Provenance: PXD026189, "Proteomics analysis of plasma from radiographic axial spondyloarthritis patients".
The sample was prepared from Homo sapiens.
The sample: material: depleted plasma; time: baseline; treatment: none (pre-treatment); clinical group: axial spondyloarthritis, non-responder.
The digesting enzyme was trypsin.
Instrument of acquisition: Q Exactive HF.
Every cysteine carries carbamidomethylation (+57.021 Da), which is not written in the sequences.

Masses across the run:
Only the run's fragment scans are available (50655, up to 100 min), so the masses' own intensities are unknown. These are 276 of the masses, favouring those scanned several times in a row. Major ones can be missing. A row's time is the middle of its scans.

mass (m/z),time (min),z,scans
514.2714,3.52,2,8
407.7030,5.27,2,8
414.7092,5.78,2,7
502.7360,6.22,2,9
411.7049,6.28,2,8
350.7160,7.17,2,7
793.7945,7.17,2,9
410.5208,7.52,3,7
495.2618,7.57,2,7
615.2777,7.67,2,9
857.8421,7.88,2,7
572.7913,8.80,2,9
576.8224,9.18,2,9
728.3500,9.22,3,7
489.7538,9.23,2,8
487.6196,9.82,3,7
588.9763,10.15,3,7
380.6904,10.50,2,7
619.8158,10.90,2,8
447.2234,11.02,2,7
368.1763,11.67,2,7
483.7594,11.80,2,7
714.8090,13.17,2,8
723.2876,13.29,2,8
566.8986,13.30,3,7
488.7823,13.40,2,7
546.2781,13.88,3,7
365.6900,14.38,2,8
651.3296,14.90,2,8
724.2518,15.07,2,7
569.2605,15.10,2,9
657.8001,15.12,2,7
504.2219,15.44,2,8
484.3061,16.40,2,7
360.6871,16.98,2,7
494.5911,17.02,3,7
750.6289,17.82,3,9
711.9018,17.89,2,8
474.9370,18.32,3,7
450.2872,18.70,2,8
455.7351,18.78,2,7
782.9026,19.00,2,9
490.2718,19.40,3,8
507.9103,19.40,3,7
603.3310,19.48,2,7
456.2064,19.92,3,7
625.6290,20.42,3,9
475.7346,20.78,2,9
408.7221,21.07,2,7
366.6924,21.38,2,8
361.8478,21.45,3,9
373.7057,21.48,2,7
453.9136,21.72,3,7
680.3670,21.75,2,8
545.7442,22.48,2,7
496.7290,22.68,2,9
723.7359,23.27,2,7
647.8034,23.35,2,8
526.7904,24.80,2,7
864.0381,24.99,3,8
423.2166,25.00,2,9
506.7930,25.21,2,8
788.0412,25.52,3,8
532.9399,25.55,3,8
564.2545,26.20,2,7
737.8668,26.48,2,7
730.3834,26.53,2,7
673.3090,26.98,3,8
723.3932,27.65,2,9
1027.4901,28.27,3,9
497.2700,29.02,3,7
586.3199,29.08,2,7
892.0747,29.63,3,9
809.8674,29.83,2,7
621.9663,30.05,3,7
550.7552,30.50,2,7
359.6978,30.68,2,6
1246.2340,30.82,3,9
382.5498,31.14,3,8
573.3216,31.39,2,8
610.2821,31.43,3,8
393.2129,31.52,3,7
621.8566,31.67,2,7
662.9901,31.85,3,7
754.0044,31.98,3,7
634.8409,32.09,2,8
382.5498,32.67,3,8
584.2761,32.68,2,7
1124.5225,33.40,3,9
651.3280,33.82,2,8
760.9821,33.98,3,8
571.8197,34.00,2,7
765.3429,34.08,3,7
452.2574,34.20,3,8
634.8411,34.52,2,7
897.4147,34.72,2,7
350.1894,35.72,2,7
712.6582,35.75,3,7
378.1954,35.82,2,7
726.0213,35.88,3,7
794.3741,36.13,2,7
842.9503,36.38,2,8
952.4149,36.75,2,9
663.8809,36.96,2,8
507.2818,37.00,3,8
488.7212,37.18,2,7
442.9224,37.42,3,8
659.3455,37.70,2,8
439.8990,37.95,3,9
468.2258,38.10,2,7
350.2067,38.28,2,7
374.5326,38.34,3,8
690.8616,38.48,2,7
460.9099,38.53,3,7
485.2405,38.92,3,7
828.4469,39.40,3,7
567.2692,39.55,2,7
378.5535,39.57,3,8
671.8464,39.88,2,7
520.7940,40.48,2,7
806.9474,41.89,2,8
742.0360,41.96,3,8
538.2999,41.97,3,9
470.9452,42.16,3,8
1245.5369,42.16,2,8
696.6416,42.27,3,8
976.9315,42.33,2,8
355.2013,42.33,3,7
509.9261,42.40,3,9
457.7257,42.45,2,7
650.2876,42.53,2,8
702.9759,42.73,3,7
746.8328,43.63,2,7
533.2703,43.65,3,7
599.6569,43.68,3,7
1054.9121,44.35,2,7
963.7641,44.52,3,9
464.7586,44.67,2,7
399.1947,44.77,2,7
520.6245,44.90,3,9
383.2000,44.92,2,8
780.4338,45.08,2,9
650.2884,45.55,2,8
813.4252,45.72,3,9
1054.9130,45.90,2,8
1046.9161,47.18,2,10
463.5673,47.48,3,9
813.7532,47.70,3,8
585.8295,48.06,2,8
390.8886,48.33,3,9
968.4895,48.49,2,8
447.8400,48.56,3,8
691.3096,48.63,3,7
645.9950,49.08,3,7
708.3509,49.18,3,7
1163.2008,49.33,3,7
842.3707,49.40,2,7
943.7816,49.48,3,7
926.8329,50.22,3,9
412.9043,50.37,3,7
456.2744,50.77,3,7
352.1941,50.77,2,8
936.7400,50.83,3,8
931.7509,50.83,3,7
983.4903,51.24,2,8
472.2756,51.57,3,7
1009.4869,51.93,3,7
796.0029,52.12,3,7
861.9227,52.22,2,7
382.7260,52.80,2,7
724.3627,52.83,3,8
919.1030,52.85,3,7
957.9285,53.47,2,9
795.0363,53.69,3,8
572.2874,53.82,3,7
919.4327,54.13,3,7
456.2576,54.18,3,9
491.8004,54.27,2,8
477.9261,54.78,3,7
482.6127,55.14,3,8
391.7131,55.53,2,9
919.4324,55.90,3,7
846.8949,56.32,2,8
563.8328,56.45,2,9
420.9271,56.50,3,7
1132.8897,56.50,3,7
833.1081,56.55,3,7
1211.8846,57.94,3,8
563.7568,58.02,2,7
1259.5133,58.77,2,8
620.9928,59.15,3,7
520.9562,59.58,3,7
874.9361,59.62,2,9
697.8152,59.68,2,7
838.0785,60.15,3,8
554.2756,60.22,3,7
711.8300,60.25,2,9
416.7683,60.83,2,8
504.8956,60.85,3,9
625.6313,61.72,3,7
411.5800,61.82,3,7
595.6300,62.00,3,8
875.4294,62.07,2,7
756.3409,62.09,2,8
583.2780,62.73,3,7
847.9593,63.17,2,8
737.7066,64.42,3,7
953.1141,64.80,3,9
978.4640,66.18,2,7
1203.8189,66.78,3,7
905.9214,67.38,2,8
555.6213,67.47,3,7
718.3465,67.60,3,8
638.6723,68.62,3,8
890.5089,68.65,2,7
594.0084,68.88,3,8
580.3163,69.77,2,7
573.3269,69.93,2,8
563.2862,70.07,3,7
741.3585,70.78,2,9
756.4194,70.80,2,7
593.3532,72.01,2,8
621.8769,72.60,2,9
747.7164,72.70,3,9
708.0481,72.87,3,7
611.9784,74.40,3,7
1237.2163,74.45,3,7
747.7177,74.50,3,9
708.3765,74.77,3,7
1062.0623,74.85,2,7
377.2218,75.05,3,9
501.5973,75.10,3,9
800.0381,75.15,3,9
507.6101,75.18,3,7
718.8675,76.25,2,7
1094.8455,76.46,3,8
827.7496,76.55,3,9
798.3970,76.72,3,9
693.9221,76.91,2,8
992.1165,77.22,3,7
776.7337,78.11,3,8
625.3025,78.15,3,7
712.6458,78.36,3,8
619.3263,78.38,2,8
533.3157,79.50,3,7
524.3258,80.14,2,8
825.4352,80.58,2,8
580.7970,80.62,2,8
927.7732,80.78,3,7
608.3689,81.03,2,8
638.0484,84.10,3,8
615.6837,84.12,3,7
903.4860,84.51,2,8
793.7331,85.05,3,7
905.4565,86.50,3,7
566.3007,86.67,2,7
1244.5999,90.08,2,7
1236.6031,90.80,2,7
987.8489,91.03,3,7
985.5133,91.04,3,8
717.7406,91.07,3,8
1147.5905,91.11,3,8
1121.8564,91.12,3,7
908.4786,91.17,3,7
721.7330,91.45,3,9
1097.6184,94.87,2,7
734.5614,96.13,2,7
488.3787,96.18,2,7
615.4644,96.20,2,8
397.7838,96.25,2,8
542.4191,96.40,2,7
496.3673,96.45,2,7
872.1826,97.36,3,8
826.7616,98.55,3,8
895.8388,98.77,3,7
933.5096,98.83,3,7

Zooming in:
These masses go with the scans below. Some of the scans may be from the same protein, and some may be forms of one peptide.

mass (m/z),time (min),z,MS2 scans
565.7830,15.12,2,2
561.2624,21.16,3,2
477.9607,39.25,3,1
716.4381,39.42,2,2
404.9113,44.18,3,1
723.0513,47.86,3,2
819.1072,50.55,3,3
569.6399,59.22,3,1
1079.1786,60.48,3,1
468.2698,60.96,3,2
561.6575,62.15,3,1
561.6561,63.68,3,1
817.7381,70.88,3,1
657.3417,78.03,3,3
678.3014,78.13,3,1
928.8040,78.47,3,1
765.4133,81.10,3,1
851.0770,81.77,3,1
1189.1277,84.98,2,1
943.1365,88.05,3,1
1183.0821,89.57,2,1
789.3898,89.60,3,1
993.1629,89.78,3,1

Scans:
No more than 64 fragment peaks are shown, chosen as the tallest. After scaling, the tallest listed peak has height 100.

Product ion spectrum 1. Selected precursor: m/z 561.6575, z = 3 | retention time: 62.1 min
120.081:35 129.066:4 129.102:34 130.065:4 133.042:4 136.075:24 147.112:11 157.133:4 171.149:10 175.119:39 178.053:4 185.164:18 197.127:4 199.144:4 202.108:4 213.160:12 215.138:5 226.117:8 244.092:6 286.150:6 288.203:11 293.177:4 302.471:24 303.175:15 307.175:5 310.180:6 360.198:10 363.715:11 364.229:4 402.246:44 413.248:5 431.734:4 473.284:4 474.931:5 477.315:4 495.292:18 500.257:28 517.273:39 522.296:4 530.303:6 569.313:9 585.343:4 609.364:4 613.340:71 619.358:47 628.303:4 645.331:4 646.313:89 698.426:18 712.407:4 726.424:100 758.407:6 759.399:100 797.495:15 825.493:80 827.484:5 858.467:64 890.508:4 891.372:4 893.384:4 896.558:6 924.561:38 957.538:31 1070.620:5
Ions assigned: 175.119 [y1], 303.175 [y2], 402.246 [y3], 517.273 [y4], 646.313 [y5], 759.399 [y6], 858.467 [y7], 957.538 [y8], 1070.620 [y9], 500.257 [b4], 613.340 [b5], 307.175 [b5²⁺], 726.424 [b6], 363.715 [b6²⁺], 825.493 [b7], 413.248 [b7²⁺], 924.561 [b8], 286.150 [y2-NH3], 628.303 [y5-H2O], 585.343 [a5], 698.426 [a6], 797.495 [a7], 171.149 [internal-VV-CO], 185.164 [internal-IV-CO], 197.127 [internal-TI-H2O], 199.144 [internal-VV], 213.160 [internal-IV], 215.138 [internal-TI]
Assignment: NRQTIIVVLEN[+0.9840]VQR (0.99)

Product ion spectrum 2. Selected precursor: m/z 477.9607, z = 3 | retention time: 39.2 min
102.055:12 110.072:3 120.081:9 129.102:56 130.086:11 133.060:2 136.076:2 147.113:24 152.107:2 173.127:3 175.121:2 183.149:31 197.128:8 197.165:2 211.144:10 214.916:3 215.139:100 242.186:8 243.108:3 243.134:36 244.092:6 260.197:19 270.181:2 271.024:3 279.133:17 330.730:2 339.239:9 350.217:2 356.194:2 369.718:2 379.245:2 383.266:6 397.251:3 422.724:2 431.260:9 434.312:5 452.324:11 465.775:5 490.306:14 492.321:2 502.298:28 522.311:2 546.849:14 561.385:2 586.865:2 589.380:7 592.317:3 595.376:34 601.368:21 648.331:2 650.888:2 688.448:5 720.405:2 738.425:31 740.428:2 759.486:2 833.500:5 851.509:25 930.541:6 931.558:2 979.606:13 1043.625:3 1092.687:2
Ions assigned: 147.113 [y1], 260.197 [y2], 431.260 [y4], 502.298 [y5], 601.368 [y6], 738.425 [y7], 369.718 [y7²⁺], 851.509 [y8], 979.606 [y9], 490.306 [y9²⁺], 1092.687 [y10], 546.849 [y10²⁺], 595.376 [y11²⁺], 397.251 [y11³⁺], 243.134 [b2], 129.102 [y1-H2O], 130.086 [y1-NH3], 242.186 [y2-H2O], 586.865 [y11-NH3²⁺], 650.888 [y12-H2O²⁺], 215.139 [a2], 183.149 [internal-PL-CO], 211.144 [internal-PL], 243.108 [internal-AGN], 339.239 [internal-PLK], 350.217 [internal-LHV], 356.194 [internal-AGNL], 379.245 [internal-KLH], 452.324 [internal-PLKL], 589.380 [internal-PLKLH], 688.448 [internal-PLKLHV], 102.055 [E immonium], 110.072 [H immonium]
Assignment: LEPLKLHVAGNLK (0.99)

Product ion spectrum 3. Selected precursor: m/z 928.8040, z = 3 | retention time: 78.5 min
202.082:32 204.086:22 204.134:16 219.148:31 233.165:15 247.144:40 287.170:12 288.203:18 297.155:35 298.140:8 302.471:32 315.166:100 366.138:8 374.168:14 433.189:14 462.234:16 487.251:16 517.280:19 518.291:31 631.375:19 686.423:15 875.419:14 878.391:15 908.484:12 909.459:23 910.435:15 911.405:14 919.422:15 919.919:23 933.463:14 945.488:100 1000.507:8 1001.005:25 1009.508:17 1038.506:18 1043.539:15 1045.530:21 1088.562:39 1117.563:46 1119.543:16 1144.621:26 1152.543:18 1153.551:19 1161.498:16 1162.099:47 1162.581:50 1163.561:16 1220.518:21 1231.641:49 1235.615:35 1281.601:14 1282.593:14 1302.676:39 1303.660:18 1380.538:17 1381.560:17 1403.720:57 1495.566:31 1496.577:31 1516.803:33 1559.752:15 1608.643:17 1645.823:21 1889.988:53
Ions assigned: 686.423 [y6], 1043.539 [y9], 1144.621 [y10], 1231.641 [y11], 1302.676 [y12], 1403.720 [y13], 1516.803 [y14], 1645.823 [y15], 1889.988 [y17], 945.488 [y17²⁺], 1009.508 [y18²⁺], 1088.562 [y20²⁺], 1162.099 [y21²⁺], 1235.615 [y22²⁺], 202.082 [b2], 315.166 [b3], 462.234 [b4], 1000.507 [y18-H2O²⁺], 1001.005 [y18-NH3²⁺], 1153.551 [y21-NH3²⁺], 297.155 [b3-H2O], 298.140 [b3-NH3], 878.391 [b8-NH3], 287.170 [a3], 374.168 [internal-PFE], 487.251 [internal-PFEI]
Assignment: NSLFFSAQPFEITASTNNEGNLKVR (0.99)

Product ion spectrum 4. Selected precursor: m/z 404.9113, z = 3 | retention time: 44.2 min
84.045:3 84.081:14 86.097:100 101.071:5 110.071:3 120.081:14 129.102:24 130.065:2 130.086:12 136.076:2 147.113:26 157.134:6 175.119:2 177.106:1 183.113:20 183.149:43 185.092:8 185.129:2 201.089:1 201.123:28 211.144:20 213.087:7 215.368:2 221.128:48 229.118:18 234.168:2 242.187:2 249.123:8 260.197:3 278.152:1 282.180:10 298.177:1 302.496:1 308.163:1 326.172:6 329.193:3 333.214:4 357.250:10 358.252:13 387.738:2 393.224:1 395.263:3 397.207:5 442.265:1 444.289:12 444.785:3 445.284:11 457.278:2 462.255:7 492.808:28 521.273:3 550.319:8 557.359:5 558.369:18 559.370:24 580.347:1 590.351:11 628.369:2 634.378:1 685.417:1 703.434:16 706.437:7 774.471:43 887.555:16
Ions assigned: 147.113 [y1], 333.214 [y3], 462.255 [y4], 590.351 [y5], 703.434 [y6], 774.471 [y7], 387.738 [y7²⁺], 887.555 [y8], 492.808 [y9²⁺], 550.319 [y10²⁺], 229.118 [b2], 326.172 [b3], 129.102 [y1-H2O], 130.086 [y1-NH3], 685.417 [y6-H2O], 308.163 [b3-H2O], 201.123 [a2], 298.177 [a3], 157.134 [internal-LA-CO], 183.149 [internal-PL-CO], 185.092 [internal-N[+0.9840]P-CO], 185.129 [internal-LA], 211.144 [internal-PL], 213.087 [internal-N[+0.9840]P], 242.187 [internal-LK], 282.180 [internal-PLA], 395.263 [internal-PLAL], 397.207 [internal-N[+0.9840]PLA], 442.265 [internal-ALKE], 84.045 [E-H2O immonium], 84.081 [K-NH3 immonium], 86.097 [L/I immonium]
Assignment: IN[+0.9840]PLALKESVK (0.99)

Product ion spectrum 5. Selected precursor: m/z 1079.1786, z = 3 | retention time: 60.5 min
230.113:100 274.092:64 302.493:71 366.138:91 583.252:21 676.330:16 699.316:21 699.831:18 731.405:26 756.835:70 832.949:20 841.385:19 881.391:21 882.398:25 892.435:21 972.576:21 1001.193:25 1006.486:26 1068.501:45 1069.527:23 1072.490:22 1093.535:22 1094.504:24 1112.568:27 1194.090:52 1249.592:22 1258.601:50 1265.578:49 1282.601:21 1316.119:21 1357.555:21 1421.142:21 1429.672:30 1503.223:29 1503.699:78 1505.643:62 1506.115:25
Ions assigned: 731.405 [y7], 972.576 [y9], 832.949 [y15²⁺], 1112.568 [y20²⁺], 1194.090 [y21²⁺], 1258.601 [y22²⁺], 1429.672 [y25²⁺], 1503.223 [y26²⁺], 230.113 [b2], 1249.592 [y22-H2O²⁺], 1421.142 [y25-NH3²⁺]
Assignment: TQFNNNEYSQ[+0.9840]DLDAYNTKDKIGVELTGR selected as M+1 (0.50); alternatively TQFNNN[+0.9840]EYSQ[+0.9840]DLDAYNTKDKIGVELTGR (0.30)

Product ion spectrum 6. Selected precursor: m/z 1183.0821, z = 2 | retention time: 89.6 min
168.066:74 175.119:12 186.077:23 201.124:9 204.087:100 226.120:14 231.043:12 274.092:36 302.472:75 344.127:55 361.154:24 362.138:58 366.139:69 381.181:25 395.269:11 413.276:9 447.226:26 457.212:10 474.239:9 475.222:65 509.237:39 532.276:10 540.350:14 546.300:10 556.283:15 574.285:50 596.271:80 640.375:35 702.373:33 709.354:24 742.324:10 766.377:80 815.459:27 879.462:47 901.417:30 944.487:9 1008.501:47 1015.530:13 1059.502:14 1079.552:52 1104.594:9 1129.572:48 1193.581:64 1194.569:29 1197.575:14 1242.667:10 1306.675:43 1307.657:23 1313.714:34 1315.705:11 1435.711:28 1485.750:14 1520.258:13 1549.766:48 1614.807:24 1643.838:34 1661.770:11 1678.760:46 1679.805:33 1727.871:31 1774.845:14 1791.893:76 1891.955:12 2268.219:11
Ions assigned: no ion series assigned
Assignment: unknown

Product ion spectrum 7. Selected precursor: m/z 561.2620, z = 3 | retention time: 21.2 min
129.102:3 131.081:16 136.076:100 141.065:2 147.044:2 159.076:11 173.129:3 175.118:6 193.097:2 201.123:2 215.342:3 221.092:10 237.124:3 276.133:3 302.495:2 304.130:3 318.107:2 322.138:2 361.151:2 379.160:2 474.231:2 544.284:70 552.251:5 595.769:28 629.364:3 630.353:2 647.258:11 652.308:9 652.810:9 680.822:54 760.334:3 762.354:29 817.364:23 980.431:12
Ions assigned: 175.118 [y1], 544.284 [y5], 552.251 [y9²⁺], 595.769 [y10²⁺], 652.308 [y11²⁺], 680.822 [y12²⁺], 762.354 [y13²⁺], 159.076 [b2], 322.138 [b3], 379.160 [b4], 141.065 [b2-H2O], 304.130 [b3-H2O], 361.151 [b4-H2O], 474.231 [b5-H2O], 131.081 [a2], 173.129 [internal-LS-CO], 193.097 [internal-YG-CO], 201.123 [internal-LS], 221.092 [internal-YG], 136.076 [Y immonium], 652.810 [y11²⁺+i]
Assignment: GTYGLSCQRDPNTGR (0.99)

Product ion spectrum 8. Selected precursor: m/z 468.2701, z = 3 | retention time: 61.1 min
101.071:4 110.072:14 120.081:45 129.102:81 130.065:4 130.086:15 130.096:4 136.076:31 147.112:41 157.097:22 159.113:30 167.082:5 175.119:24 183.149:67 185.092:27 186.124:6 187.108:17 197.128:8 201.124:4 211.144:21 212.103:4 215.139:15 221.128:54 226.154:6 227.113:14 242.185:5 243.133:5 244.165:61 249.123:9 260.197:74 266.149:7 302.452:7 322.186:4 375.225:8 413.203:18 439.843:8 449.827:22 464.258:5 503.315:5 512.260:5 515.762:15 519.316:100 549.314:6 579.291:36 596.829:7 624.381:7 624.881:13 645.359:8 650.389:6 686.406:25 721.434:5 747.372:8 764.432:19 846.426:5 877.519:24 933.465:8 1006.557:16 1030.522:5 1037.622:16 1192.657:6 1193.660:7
Ions assigned: 147.112 [y1], 260.197 [y2], 375.225 [y3], 503.315 [y4], 650.389 [y5], 764.432 [y6], 877.519 [y7], 1006.557 [y8], 1192.657 [y10], 596.829 [y10²⁺], 645.359 [y11²⁺], 211.144 [b2], 129.102 [y1-H2O], 130.086 [y1-NH3], 242.185 [y2-H2O], 183.149 [a2], 413.203 [internal-PSVQ[+0.9840]], 120.081 [F immonium], 1193.660 [y10+i]
Assignment: IPSVQ[+0.9840]INFKDLK (0.99)

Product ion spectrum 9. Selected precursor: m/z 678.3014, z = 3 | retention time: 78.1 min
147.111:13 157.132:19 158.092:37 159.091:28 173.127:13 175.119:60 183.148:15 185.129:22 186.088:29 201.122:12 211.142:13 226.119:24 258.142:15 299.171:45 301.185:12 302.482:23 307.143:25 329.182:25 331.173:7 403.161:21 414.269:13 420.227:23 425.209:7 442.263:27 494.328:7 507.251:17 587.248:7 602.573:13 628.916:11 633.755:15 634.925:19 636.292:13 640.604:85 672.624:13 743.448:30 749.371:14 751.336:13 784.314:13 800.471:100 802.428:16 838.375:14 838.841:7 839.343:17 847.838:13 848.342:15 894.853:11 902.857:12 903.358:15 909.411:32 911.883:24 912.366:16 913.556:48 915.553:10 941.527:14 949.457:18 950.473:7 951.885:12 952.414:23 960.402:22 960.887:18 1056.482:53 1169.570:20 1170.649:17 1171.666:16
Ions assigned: 175.119 [y1], 751.336 [y5], 838.375 [y6], 952.414 [y7], 847.838 [y13²⁺], 911.883 [y14²⁺], 960.402 [y15²⁺], 640.604 [y15³⁺], 211.142 [b2], 158.092 [y1-NH3], 587.248 [y4-NH3], 838.841 [y13-H2O²⁺], 839.343 [y13-NH3²⁺], 902.857 [y14-H2O²⁺], 903.358 [y14-NH3²⁺], 951.885 [y15-NH3²⁺], 183.148 [a2], 672.624 [p-NH3³⁺], 425.209 [internal-PQQA], 159.091 [W immonium], 848.342 [y13²⁺+i]
Assignment: LPQQANDYLNSFNWER, carrying a potassium ion in place of a proton (+37.956 Da) at an undetermined site (0.40)

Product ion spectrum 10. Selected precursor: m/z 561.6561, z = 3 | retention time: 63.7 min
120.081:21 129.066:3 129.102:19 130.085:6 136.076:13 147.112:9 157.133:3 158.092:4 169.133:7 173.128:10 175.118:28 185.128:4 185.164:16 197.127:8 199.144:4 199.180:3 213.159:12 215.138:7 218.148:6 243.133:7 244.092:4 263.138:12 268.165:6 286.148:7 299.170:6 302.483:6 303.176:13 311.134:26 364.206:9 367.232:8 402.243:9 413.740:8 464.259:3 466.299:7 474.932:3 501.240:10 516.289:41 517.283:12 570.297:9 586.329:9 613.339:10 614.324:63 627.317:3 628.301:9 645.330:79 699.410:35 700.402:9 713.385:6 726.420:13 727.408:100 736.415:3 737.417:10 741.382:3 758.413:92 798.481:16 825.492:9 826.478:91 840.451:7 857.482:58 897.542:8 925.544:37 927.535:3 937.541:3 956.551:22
The same precursor as scan 1, but 2 min later. A modification may sit on another residue here, which would move the fragments between the two sites. Shared peaks include scan 1's y1, y2 and y3.
Ions assigned: 175.118 [y1], 303.176 [y2], 402.243 [y3], 516.289 [y4], 645.330 [y5], 758.413 [y6], 857.482 [y7], 956.551 [y8], 501.240 [b4], 614.324 [b5], 727.408 [b6], 364.206 [b6²⁺], 826.478 [b7], 413.740 [b7²⁺], 925.544 [b8], 158.092 [y1-NH3], 286.148 [y2-NH3], 627.317 [y5-H2O], 628.301 [y5-NH3], 741.382 [y6-NH3], 840.451 [y7-NH3], 586.329 [a5], 699.410 [a6], 798.481 [a7], 185.164 [internal-IV-CO], 197.127 [internal-TI-H2O], 199.144 [internal-VV], 213.159 [internal-IV], 215.138 [internal-TI], 243.133 [internal-LE], 244.092 [internal-EN]
Assignment: N[+0.9840]RQTIIVVLENVQR (0.50); alternatively NRQ[+0.9840]TIIVVLENVQR (0.45)

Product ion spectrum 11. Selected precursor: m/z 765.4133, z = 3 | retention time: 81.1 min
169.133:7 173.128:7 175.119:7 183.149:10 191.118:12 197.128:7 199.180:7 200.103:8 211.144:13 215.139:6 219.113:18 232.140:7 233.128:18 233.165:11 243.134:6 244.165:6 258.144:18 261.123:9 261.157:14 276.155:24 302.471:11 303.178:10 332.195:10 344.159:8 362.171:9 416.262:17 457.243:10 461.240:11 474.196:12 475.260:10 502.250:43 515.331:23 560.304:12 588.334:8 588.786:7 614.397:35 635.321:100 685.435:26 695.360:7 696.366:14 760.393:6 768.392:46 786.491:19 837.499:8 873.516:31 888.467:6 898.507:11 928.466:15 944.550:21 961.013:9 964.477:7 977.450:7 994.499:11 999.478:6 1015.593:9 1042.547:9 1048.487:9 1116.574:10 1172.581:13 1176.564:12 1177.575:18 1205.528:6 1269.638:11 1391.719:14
Ions assigned: 276.155 [y2], 1391.719 [y11], 696.366 [y11²⁺], 961.013 [y16²⁺], 1042.547 [y17²⁺], 211.144 [b2], 475.260 [b4], 588.334 [b5], 258.144 [y2-H2O], 457.243 [b4-H2O], 183.149 [a2]
Assignment: LPYTIITTPPLKDFSLW[+31.9898]EK (0.35)

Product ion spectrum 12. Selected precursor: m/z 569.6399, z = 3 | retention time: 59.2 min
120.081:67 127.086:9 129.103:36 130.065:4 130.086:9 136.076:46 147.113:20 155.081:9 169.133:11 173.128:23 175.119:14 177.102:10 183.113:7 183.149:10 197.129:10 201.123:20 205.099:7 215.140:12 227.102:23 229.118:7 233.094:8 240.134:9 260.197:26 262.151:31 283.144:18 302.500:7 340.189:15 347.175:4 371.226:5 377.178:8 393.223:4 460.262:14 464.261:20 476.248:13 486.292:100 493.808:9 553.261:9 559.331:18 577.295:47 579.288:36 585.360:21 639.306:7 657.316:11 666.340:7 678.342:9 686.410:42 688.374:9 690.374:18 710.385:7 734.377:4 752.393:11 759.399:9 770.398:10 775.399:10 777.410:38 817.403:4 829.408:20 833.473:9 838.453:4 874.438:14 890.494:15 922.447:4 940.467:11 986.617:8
Ions assigned: 147.113 [y1], 260.197 [y2], 486.292 [y4], 585.360 [y5], 686.410 [y6], 833.473 [y7], 890.494 [y8], 347.175 [b3], 460.262 [b4], 559.331 [b5], 688.374 [b6], 817.403 [b7], 874.438 [b8], 129.103 [y1-H2O], 130.086 [y1-NH3], 371.226 [y3-H2O], 553.261 [b10-NH3²⁺], 340.189 [internal-PEI], 120.081 [F immonium]
Assignment: M[+15.9949]KALVEQ[+0.9840]GFTVPEIK (0.98)

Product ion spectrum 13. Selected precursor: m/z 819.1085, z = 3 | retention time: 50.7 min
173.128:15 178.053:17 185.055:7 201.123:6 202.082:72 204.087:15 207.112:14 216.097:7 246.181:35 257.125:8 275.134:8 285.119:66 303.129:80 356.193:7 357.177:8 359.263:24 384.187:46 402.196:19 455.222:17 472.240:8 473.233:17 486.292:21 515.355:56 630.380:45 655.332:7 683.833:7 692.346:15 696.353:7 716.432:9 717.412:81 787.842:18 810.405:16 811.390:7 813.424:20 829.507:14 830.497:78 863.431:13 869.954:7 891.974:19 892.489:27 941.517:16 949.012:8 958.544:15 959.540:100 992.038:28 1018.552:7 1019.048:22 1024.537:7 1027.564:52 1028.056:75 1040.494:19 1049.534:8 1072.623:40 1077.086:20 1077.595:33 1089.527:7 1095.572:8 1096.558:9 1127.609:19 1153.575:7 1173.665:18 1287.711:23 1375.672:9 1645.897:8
Ions assigned: 246.181 [y2], 359.263 [y3], 515.355 [y5], 630.380 [y6], 717.412 [y7], 830.497 [y8], 959.540 [y9], 1072.623 [y10], 1173.665 [y11], 1287.711 [y12], 1645.897 [y15], 891.974 [y16²⁺], 992.038 [y18²⁺], 1027.564 [y19²⁺], 1077.086 [y20²⁺], 1127.609 [y21²⁺], 202.082 [b2], 303.129 [b3], 402.196 [b4], 473.233 [b5], 810.405 [b8], 1040.494 [b10], 692.346 [b13²⁺], 869.954 [b16²⁺], 941.517 [y9-H2O], 1018.552 [y19-H2O²⁺], 1019.048 [y19-NH3²⁺], 185.055 [b2-NH3], 285.119 [b3-H2O], 384.187 [b4-H2O], 455.222 [b5-H2O], 655.332 [b7-H2O], 683.833 [b13-NH3²⁺], 1096.558 [b21-H2O²⁺], 275.134 [a3], 173.128 [internal-TV-CO], 201.123 [internal-TV], 216.097 [internal-NT], 1077.595 [y20²⁺+i]
Assignment: SNTVASLHTEKNTLELSN[+0.9840]GVIVK (0.99)

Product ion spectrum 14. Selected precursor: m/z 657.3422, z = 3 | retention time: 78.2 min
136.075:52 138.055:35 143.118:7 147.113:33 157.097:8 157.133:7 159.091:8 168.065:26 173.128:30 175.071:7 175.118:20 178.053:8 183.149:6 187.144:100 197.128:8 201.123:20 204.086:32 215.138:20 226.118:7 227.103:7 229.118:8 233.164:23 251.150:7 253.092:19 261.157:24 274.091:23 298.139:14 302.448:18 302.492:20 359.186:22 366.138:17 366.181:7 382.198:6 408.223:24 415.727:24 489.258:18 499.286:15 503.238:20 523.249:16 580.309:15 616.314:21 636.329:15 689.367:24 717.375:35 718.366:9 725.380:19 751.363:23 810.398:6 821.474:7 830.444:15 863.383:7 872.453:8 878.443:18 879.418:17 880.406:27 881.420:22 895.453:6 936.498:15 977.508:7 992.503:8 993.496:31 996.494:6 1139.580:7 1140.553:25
Ions assigned: 147.113 [y1], 261.157 [y2], 408.223 [y3], 523.249 [y4], 636.329 [y5], 751.363 [y6], 880.406 [y7], 993.496 [y8], 1140.553 [y9], 878.443 [y14²⁺], 215.138 [b2], 580.309 [b5], 717.375 [b6], 359.186 [b6²⁺], 830.444 [b7], 415.727 [b7²⁺], 977.508 [b8], 489.258 [b8²⁺], 863.383 [y7-NH3], 197.128 [b2-H2O], 187.144 [a2], 689.367 [a6], 201.123 [internal-DL-CO], 229.118 [internal-DL], 251.150 [internal-IH], 253.092 [internal-HD], 503.238 [internal-HDLH]
Assignment: TIHDLHLFIEN[+0.9840]IDFNK (0.95)

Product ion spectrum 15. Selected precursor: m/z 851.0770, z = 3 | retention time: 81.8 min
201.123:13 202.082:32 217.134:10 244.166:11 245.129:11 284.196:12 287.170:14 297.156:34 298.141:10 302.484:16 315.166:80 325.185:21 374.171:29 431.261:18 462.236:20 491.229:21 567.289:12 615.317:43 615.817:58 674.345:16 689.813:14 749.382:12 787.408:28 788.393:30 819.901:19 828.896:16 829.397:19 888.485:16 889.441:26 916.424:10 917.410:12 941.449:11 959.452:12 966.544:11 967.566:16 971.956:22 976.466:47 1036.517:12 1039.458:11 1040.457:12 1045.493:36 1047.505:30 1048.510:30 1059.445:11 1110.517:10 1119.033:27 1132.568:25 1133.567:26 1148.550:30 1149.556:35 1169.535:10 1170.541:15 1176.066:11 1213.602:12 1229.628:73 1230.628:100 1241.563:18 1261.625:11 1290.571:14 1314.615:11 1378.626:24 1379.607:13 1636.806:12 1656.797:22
Compared with scan 3, this peptide measures about 233.18 Da lighter. The peaks in common include scan 3's b2, b3 and b4. Moved by the same mass, divided by the ion's charge: scan 3's y17 to 1656.797 (y15 here), y17²⁺ to 828.896 (y15²⁺ here), y20²⁺ to 971.956 (y18²⁺ here), y21²⁺ to 1045.493 (y19²⁺ here), y22²⁺ to 1119.033 (y20²⁺ here).
Ions assigned: 431.261 [y4], 674.345 [y6], 788.393 [y7], 889.441 [y8], 976.466 [y9], 1047.505 [y10], 1148.550 [y11], 1261.625 [y12], 1656.797 [y15], 828.896 [y15²⁺], 971.956 [y18²⁺], 1045.493 [y19²⁺], 1119.033 [y20²⁺], 202.082 [b2], 315.166 [b3], 462.236 [b4], 1290.571 [b11], 959.452 [y9-NH3], 819.901 [y15-H2O²⁺], 1110.517 [y20-NH3²⁺], 297.156 [b3-H2O], 298.141 [b3-NH3], 287.170 [a3], 829.397 [y15²⁺+i], 1048.510 [y10+i], 1149.556 [y11+i]
Assignment: NSLFFSAQPFEITASTNNEGNLK with a sodium ion in place of a proton (+21.982 Da) (unlocalised) (0.90)

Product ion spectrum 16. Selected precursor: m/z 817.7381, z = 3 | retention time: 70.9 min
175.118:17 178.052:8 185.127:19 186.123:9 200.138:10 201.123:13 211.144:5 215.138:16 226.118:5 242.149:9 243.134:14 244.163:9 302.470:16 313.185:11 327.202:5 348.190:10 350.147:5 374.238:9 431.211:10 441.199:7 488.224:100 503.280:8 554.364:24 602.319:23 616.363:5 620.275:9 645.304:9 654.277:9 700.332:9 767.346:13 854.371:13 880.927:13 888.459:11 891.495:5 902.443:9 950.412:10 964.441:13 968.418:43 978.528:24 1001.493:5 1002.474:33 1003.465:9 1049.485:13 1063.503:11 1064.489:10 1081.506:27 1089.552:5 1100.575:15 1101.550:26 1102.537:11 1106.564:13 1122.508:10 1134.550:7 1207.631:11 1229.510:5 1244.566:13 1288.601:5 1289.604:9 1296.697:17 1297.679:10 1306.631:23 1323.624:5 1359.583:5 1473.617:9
Ions assigned: 175.118 [y1], 620.275 [y4], 767.346 [y5], 854.371 [y6], 968.418 [y7], 1081.506 [y8], 1244.566 [y9], 1359.583 [y10], 1473.617 [y11], 313.185 [b4], 554.364 [b6], 1207.631 [b12], 488.224 [y3-H2O], 950.412 [y7-H2O], 1063.503 [y8-H2O], 1064.489 [y8-NH3], 242.149 [internal-ALG], 654.277 [internal-PQQAND]
Assignment: AALGKLPQQANDYLNSFNW[+15.9949]ER (0.70)

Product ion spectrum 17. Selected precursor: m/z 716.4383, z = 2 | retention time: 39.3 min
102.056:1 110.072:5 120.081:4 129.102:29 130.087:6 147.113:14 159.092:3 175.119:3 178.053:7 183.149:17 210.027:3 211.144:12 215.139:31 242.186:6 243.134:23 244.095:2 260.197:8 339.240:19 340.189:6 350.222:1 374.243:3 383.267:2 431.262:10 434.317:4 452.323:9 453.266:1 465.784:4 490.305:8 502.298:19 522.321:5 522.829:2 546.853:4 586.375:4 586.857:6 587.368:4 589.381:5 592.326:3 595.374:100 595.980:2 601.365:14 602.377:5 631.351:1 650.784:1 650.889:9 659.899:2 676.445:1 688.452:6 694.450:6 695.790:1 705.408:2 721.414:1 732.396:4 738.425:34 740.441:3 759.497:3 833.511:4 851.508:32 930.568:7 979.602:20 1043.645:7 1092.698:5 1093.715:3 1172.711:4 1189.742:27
Same neutral mass as scan 2, in a different charge state and at about the same time. The peaks in common include that scan's y6, y7, y8, y9, y9²⁺, y10, y10²⁺ and y11²⁺.
Ions assigned: 147.113 [y1], 260.197 [y2], 374.243 [y3], 431.262 [y4], 502.298 [y5], 601.365 [y6], 738.425 [y7], 851.508 [y8], 979.602 [y9], 490.305 [y9²⁺], 1092.698 [y10], 546.853 [y10²⁺], 1189.742 [y11], 595.374 [y11²⁺], 659.899 [y12²⁺], 243.134 [b2], 340.189 [b3], 453.266 [b4], 694.450 [b6], 930.568 [b8], 129.102 [y1-H2O], 130.087 [y1-NH3], 242.186 [y2-H2O], 1172.711 [y11-NH3], 586.857 [y11-NH3²⁺], 650.889 [y12-H2O²⁺], 676.445 [b6-H2O], 215.139 [a2], 183.149 [internal-PL-CO], 211.144 [internal-PL], 339.240 [internal-PLK], 452.323 [internal-PLKL], 589.381 [internal-PLKLH], 688.452 [internal-PLKLHV], 102.056 [E immonium], 110.072 [H immonium]
Assignment: LEPLKLHVAGNLK (0.99)

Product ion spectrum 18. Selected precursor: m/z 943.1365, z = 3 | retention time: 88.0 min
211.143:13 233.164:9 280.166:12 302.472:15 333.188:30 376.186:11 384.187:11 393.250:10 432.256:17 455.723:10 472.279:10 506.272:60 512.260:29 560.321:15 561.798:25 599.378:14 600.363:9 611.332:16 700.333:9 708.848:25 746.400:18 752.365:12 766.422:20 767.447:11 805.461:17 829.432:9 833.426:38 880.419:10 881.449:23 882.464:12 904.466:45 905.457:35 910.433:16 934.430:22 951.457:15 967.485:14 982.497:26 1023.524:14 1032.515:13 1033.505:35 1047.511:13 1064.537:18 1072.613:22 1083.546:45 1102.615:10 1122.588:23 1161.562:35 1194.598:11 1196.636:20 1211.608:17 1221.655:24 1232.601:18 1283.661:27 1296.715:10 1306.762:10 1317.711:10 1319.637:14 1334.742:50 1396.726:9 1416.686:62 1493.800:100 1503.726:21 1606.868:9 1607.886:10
Ions assigned: 333.188 [y3], 432.256 [y4], 560.321 [y5], 746.400 [y6], 833.426 [y7], 904.466 [y8], 1033.505 [y9], 1161.562 [y10], 1232.601 [y11], 1319.637 [y12], 1416.686 [y13], 708.848 [y13²⁺], 1503.726 [y14], 752.365 [y14²⁺], 376.186 [b3], 880.419 [b7], 951.457 [b8], 1064.537 [b9], 1211.608 [b10], 700.333 [b6-NH3], 934.430 [b8-NH3], 1047.511 [b9-NH3], 384.187 [internal-PSAQ]
Assignment: IDFLNNYALFLSPSAQQ[+0.9840]ASWQVSAR (0.55); alternatively IDFLNNYALFLSPSAQ[+0.9840]QASWQVSAR (0.40)

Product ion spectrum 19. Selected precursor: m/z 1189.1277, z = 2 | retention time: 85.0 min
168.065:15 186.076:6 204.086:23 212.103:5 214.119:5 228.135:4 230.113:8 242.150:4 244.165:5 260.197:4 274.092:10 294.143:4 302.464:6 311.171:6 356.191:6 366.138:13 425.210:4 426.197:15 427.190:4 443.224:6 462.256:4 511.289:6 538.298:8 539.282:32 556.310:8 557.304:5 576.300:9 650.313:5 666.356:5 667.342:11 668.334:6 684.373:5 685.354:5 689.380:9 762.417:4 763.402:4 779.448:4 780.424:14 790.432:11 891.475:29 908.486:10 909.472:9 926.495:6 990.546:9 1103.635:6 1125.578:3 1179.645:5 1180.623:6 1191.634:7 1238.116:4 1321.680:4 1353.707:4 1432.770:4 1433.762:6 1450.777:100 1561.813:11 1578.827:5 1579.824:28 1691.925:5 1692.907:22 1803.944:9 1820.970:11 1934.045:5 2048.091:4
Ions assigned: 260.197 [y2], 462.256 [y4], 576.300 [y5], 689.380 [y6], 790.432 [y7], 891.475 [y8], 990.546 [y9], 1103.635 [y10], 1450.777 [y13], 1579.824 [y14], 1692.907 [y15], 1820.970 [y16], 1934.045 [y17], 2048.091 [y18], 230.113 [b2], 443.224 [b4], 556.310 [b5], 684.373 [b6], 926.495 [b8], 1432.770 [y13-H2O], 1433.762 [y13-NH3], 1561.813 [y14-H2O], 1803.944 [y16-NH3], 212.103 [b2-H2O], 311.171 [b3-H2O], 425.210 [b4-H2O], 426.197 [b4-NH3], 538.298 [b5-H2O], 539.282 [b5-NH3], 666.356 [b6-H2O], 667.342 [b6-NH3], 779.448 [b7-H2O], 780.424 [b7-NH3], 908.486 [b8-H2O], 909.472 [b8-NH3], 214.119 [internal-VN], 228.135 [internal-NL], 242.150 [internal-LQ], 356.191 [internal-NLQ]
Assignment: QTVNLQLQ[+0.9840]PYSLVTTLNSDLK selected as M+1 (0.90)

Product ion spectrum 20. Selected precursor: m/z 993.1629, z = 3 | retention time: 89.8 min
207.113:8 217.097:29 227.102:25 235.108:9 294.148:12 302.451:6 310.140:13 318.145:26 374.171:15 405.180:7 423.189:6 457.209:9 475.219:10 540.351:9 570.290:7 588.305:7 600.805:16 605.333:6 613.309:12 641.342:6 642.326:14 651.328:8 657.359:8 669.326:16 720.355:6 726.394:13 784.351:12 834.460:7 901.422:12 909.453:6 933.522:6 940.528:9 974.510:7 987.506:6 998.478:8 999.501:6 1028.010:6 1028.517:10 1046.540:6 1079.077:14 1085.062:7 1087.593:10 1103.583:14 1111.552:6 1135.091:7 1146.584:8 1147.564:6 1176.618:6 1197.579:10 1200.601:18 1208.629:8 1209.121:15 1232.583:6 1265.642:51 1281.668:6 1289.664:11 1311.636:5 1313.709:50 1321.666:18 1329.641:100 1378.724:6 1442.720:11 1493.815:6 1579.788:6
Ions assigned: 294.148 [y2], 423.189 [y3], 669.326 [y5], 784.351 [y6], 998.478 [y8], 1232.583 [y10], 1329.641 [y11], 1442.720 [y12], 1579.788 [y13], 1028.010 [y17²⁺], 1135.091 [y19²⁺], 1208.629 [y20²⁺], 1321.666 [y22²⁺], 235.108 [b2], 405.180 [y3-H2O], 651.328 [y5-H2O], 720.355 [y6-CH4SO], 1265.642 [y11-CH4SO], 1311.636 [y11-H2O], 1378.724 [y12-CH4SO], 1176.618 [y20-CH4SO²⁺], 1289.664 [y22-CH4SO²⁺], 217.097 [b2-H2O], 318.145 [b3-H2O], 1146.584 [b20-NH3²⁺], 207.113 [a2], 374.171 [internal-PEF], 475.219 [internal-TPEF], 588.305 [internal-PEFTI], 1028.517 [y17²⁺+i], 1209.121 [y20²⁺+i]
Assignment: FSTPEFTILNTFHIPSFTIDFVEM[+15.9949]K (0.99)

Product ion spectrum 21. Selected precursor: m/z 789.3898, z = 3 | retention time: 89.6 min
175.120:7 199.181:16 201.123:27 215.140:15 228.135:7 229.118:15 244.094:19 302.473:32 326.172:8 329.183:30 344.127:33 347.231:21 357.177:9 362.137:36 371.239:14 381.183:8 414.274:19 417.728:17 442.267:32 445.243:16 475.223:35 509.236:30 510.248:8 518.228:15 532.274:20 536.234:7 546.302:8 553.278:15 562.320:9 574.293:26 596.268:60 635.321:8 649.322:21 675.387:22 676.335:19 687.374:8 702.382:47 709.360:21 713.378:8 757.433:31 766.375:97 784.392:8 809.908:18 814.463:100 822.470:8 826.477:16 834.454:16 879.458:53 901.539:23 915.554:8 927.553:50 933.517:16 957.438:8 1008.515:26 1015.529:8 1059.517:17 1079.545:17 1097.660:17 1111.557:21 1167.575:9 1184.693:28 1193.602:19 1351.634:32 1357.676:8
Ions assigned: no ion series assigned
Assignment: unknown

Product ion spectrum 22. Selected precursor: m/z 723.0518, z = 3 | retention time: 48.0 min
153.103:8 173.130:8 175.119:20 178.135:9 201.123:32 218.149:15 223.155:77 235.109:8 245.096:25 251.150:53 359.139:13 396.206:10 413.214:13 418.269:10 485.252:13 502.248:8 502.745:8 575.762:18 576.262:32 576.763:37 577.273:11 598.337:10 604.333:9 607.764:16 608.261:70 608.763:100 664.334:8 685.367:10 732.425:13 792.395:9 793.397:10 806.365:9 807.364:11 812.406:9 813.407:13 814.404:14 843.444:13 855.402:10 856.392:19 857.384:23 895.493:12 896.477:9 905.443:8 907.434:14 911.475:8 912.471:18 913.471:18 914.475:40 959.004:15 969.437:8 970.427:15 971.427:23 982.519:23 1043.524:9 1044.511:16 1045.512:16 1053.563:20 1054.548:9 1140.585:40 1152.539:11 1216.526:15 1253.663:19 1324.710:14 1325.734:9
Ions assigned: 218.149 [y2], 418.269 [y4], 604.333 [y6], 732.425 [y7], 895.493 [y8], 982.519 [y9], 1053.563 [y10], 1140.585 [y11], 1253.663 [y12], 1324.710 [y13], 959.004 [y19²⁺], 251.150 [b2], 485.252 [b4], 598.337 [b5], 685.367 [b6], 843.444 [b8], 914.475 [b9], 201.123 [y2-NH3], 396.206 [b3-H2O], 413.214 [b8-H2O²⁺], 896.477 [b9-H2O], 223.155 [a2]
Assignment: HIYAISSAALSASYKADTVAK (0.99)

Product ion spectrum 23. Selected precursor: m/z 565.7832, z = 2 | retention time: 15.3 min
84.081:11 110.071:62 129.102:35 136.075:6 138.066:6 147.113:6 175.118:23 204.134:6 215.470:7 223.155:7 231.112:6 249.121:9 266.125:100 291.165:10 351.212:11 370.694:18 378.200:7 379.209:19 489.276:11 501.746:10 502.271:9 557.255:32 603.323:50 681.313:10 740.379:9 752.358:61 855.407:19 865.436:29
Ions assigned: 147.113 [y1], 204.134 [y2], 291.165 [y3], 378.200 [y4], 681.313 [y6], 752.358 [y7], 865.436 [y8], 501.746 [y9²⁺], 266.125 [b3], 379.209 [b4], 129.102 [y1-H2O], 351.212 [a4], 84.081 [K-NH3 immonium], 110.071 [H immonium]
Assignment: AGHIAW[+15.9949]TSSGK (0.70)

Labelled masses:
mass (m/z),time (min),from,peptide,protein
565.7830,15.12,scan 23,AGHIAW[+15.9949]TSSGK (uncertain),"APOB, if the peptide is right"
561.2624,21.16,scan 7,GTYGLSCQRDPNTGR,APOB
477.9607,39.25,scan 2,LEPLKLHVAGNLK,APOB
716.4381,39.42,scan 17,LEPLKLHVAGNLK,APOB
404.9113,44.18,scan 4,IN[+0.9840]PLALKESVK,APOB
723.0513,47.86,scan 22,HIYAISSAALSASYKADTVAK,APOB
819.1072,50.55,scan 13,SNTVASLHTEKNTLELSN[+0.9840]GVIVK,APOB
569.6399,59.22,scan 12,M[+15.9949]KALVEQ[+0.9840]GFTVPEIK,APOB
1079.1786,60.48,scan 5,TQFNNNEYSQ[+0.9840]DLDAYNTKDKIGVELTGR selected as M+1 (uncertain),"APOB, if the peptide is right"
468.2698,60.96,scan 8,IPSVQ[+0.9840]INFKDLK,APOB
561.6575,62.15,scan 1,NRQTIIVVLEN[+0.9840]VQR,APOB
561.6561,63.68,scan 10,N[+0.9840]RQTIIVVLENVQR (site uncertain),APOB
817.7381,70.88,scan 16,AALGKLPQQANDYLNSFNW[+15.9949]ER (uncertain),"APOB, if the peptide is right"
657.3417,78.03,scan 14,TIHDLHLFIEN[+0.9840]IDFNK,APOB
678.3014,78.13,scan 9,LPQQANDYLNSFNWER + a potassium ion in place of a proton (+37.956 Da) (site open) (only a guess),"APOB, if the peptide is right"
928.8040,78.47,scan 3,NSLFFSAQPFEITASTNNEGNLKVR,APOB
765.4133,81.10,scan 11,LPYTIITTPPLKDFSLW[+31.9898]EK (only a guess),"APOB, if the peptide is right"
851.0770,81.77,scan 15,"NSLFFSAQPFEITASTNNEGNLK plus a sodium ion in place of a proton (+21.982 Da), site not determined",APOB
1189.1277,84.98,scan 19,QTVNLQLQ[+0.9840]PYSLVTTLNSDLK selected as M+1,APOB
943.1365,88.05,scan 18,IDFLNNYALFLSPSAQQ[+0.9840]ASWQVSAR (site uncertain),APOB
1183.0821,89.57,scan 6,no label,-
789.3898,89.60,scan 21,no label,-
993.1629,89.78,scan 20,FSTPEFTILNTFHIPSFTIDFVEM[+15.9949]K,APOB

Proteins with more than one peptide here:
- Scans 1, 2, 3, 4, 7, 8, 10, 12, 13, 14, 15, 17, 18, 19, 20 and 22: 14 peptides of Apolipoprotein B-100 (APOB, P04114). These scans cover residues 1499-1513, 1782-1802, 1816-1828, 1838-1858, 2084-2097, 2225-2240, 2577-2591, 2626-2637, 2645-2669, 2819-2829, 2854-2876, 3035-3059 and 3068-3092 of its 4563 residues. Scans 5, 9, 11, 16 and 23 may belong here too.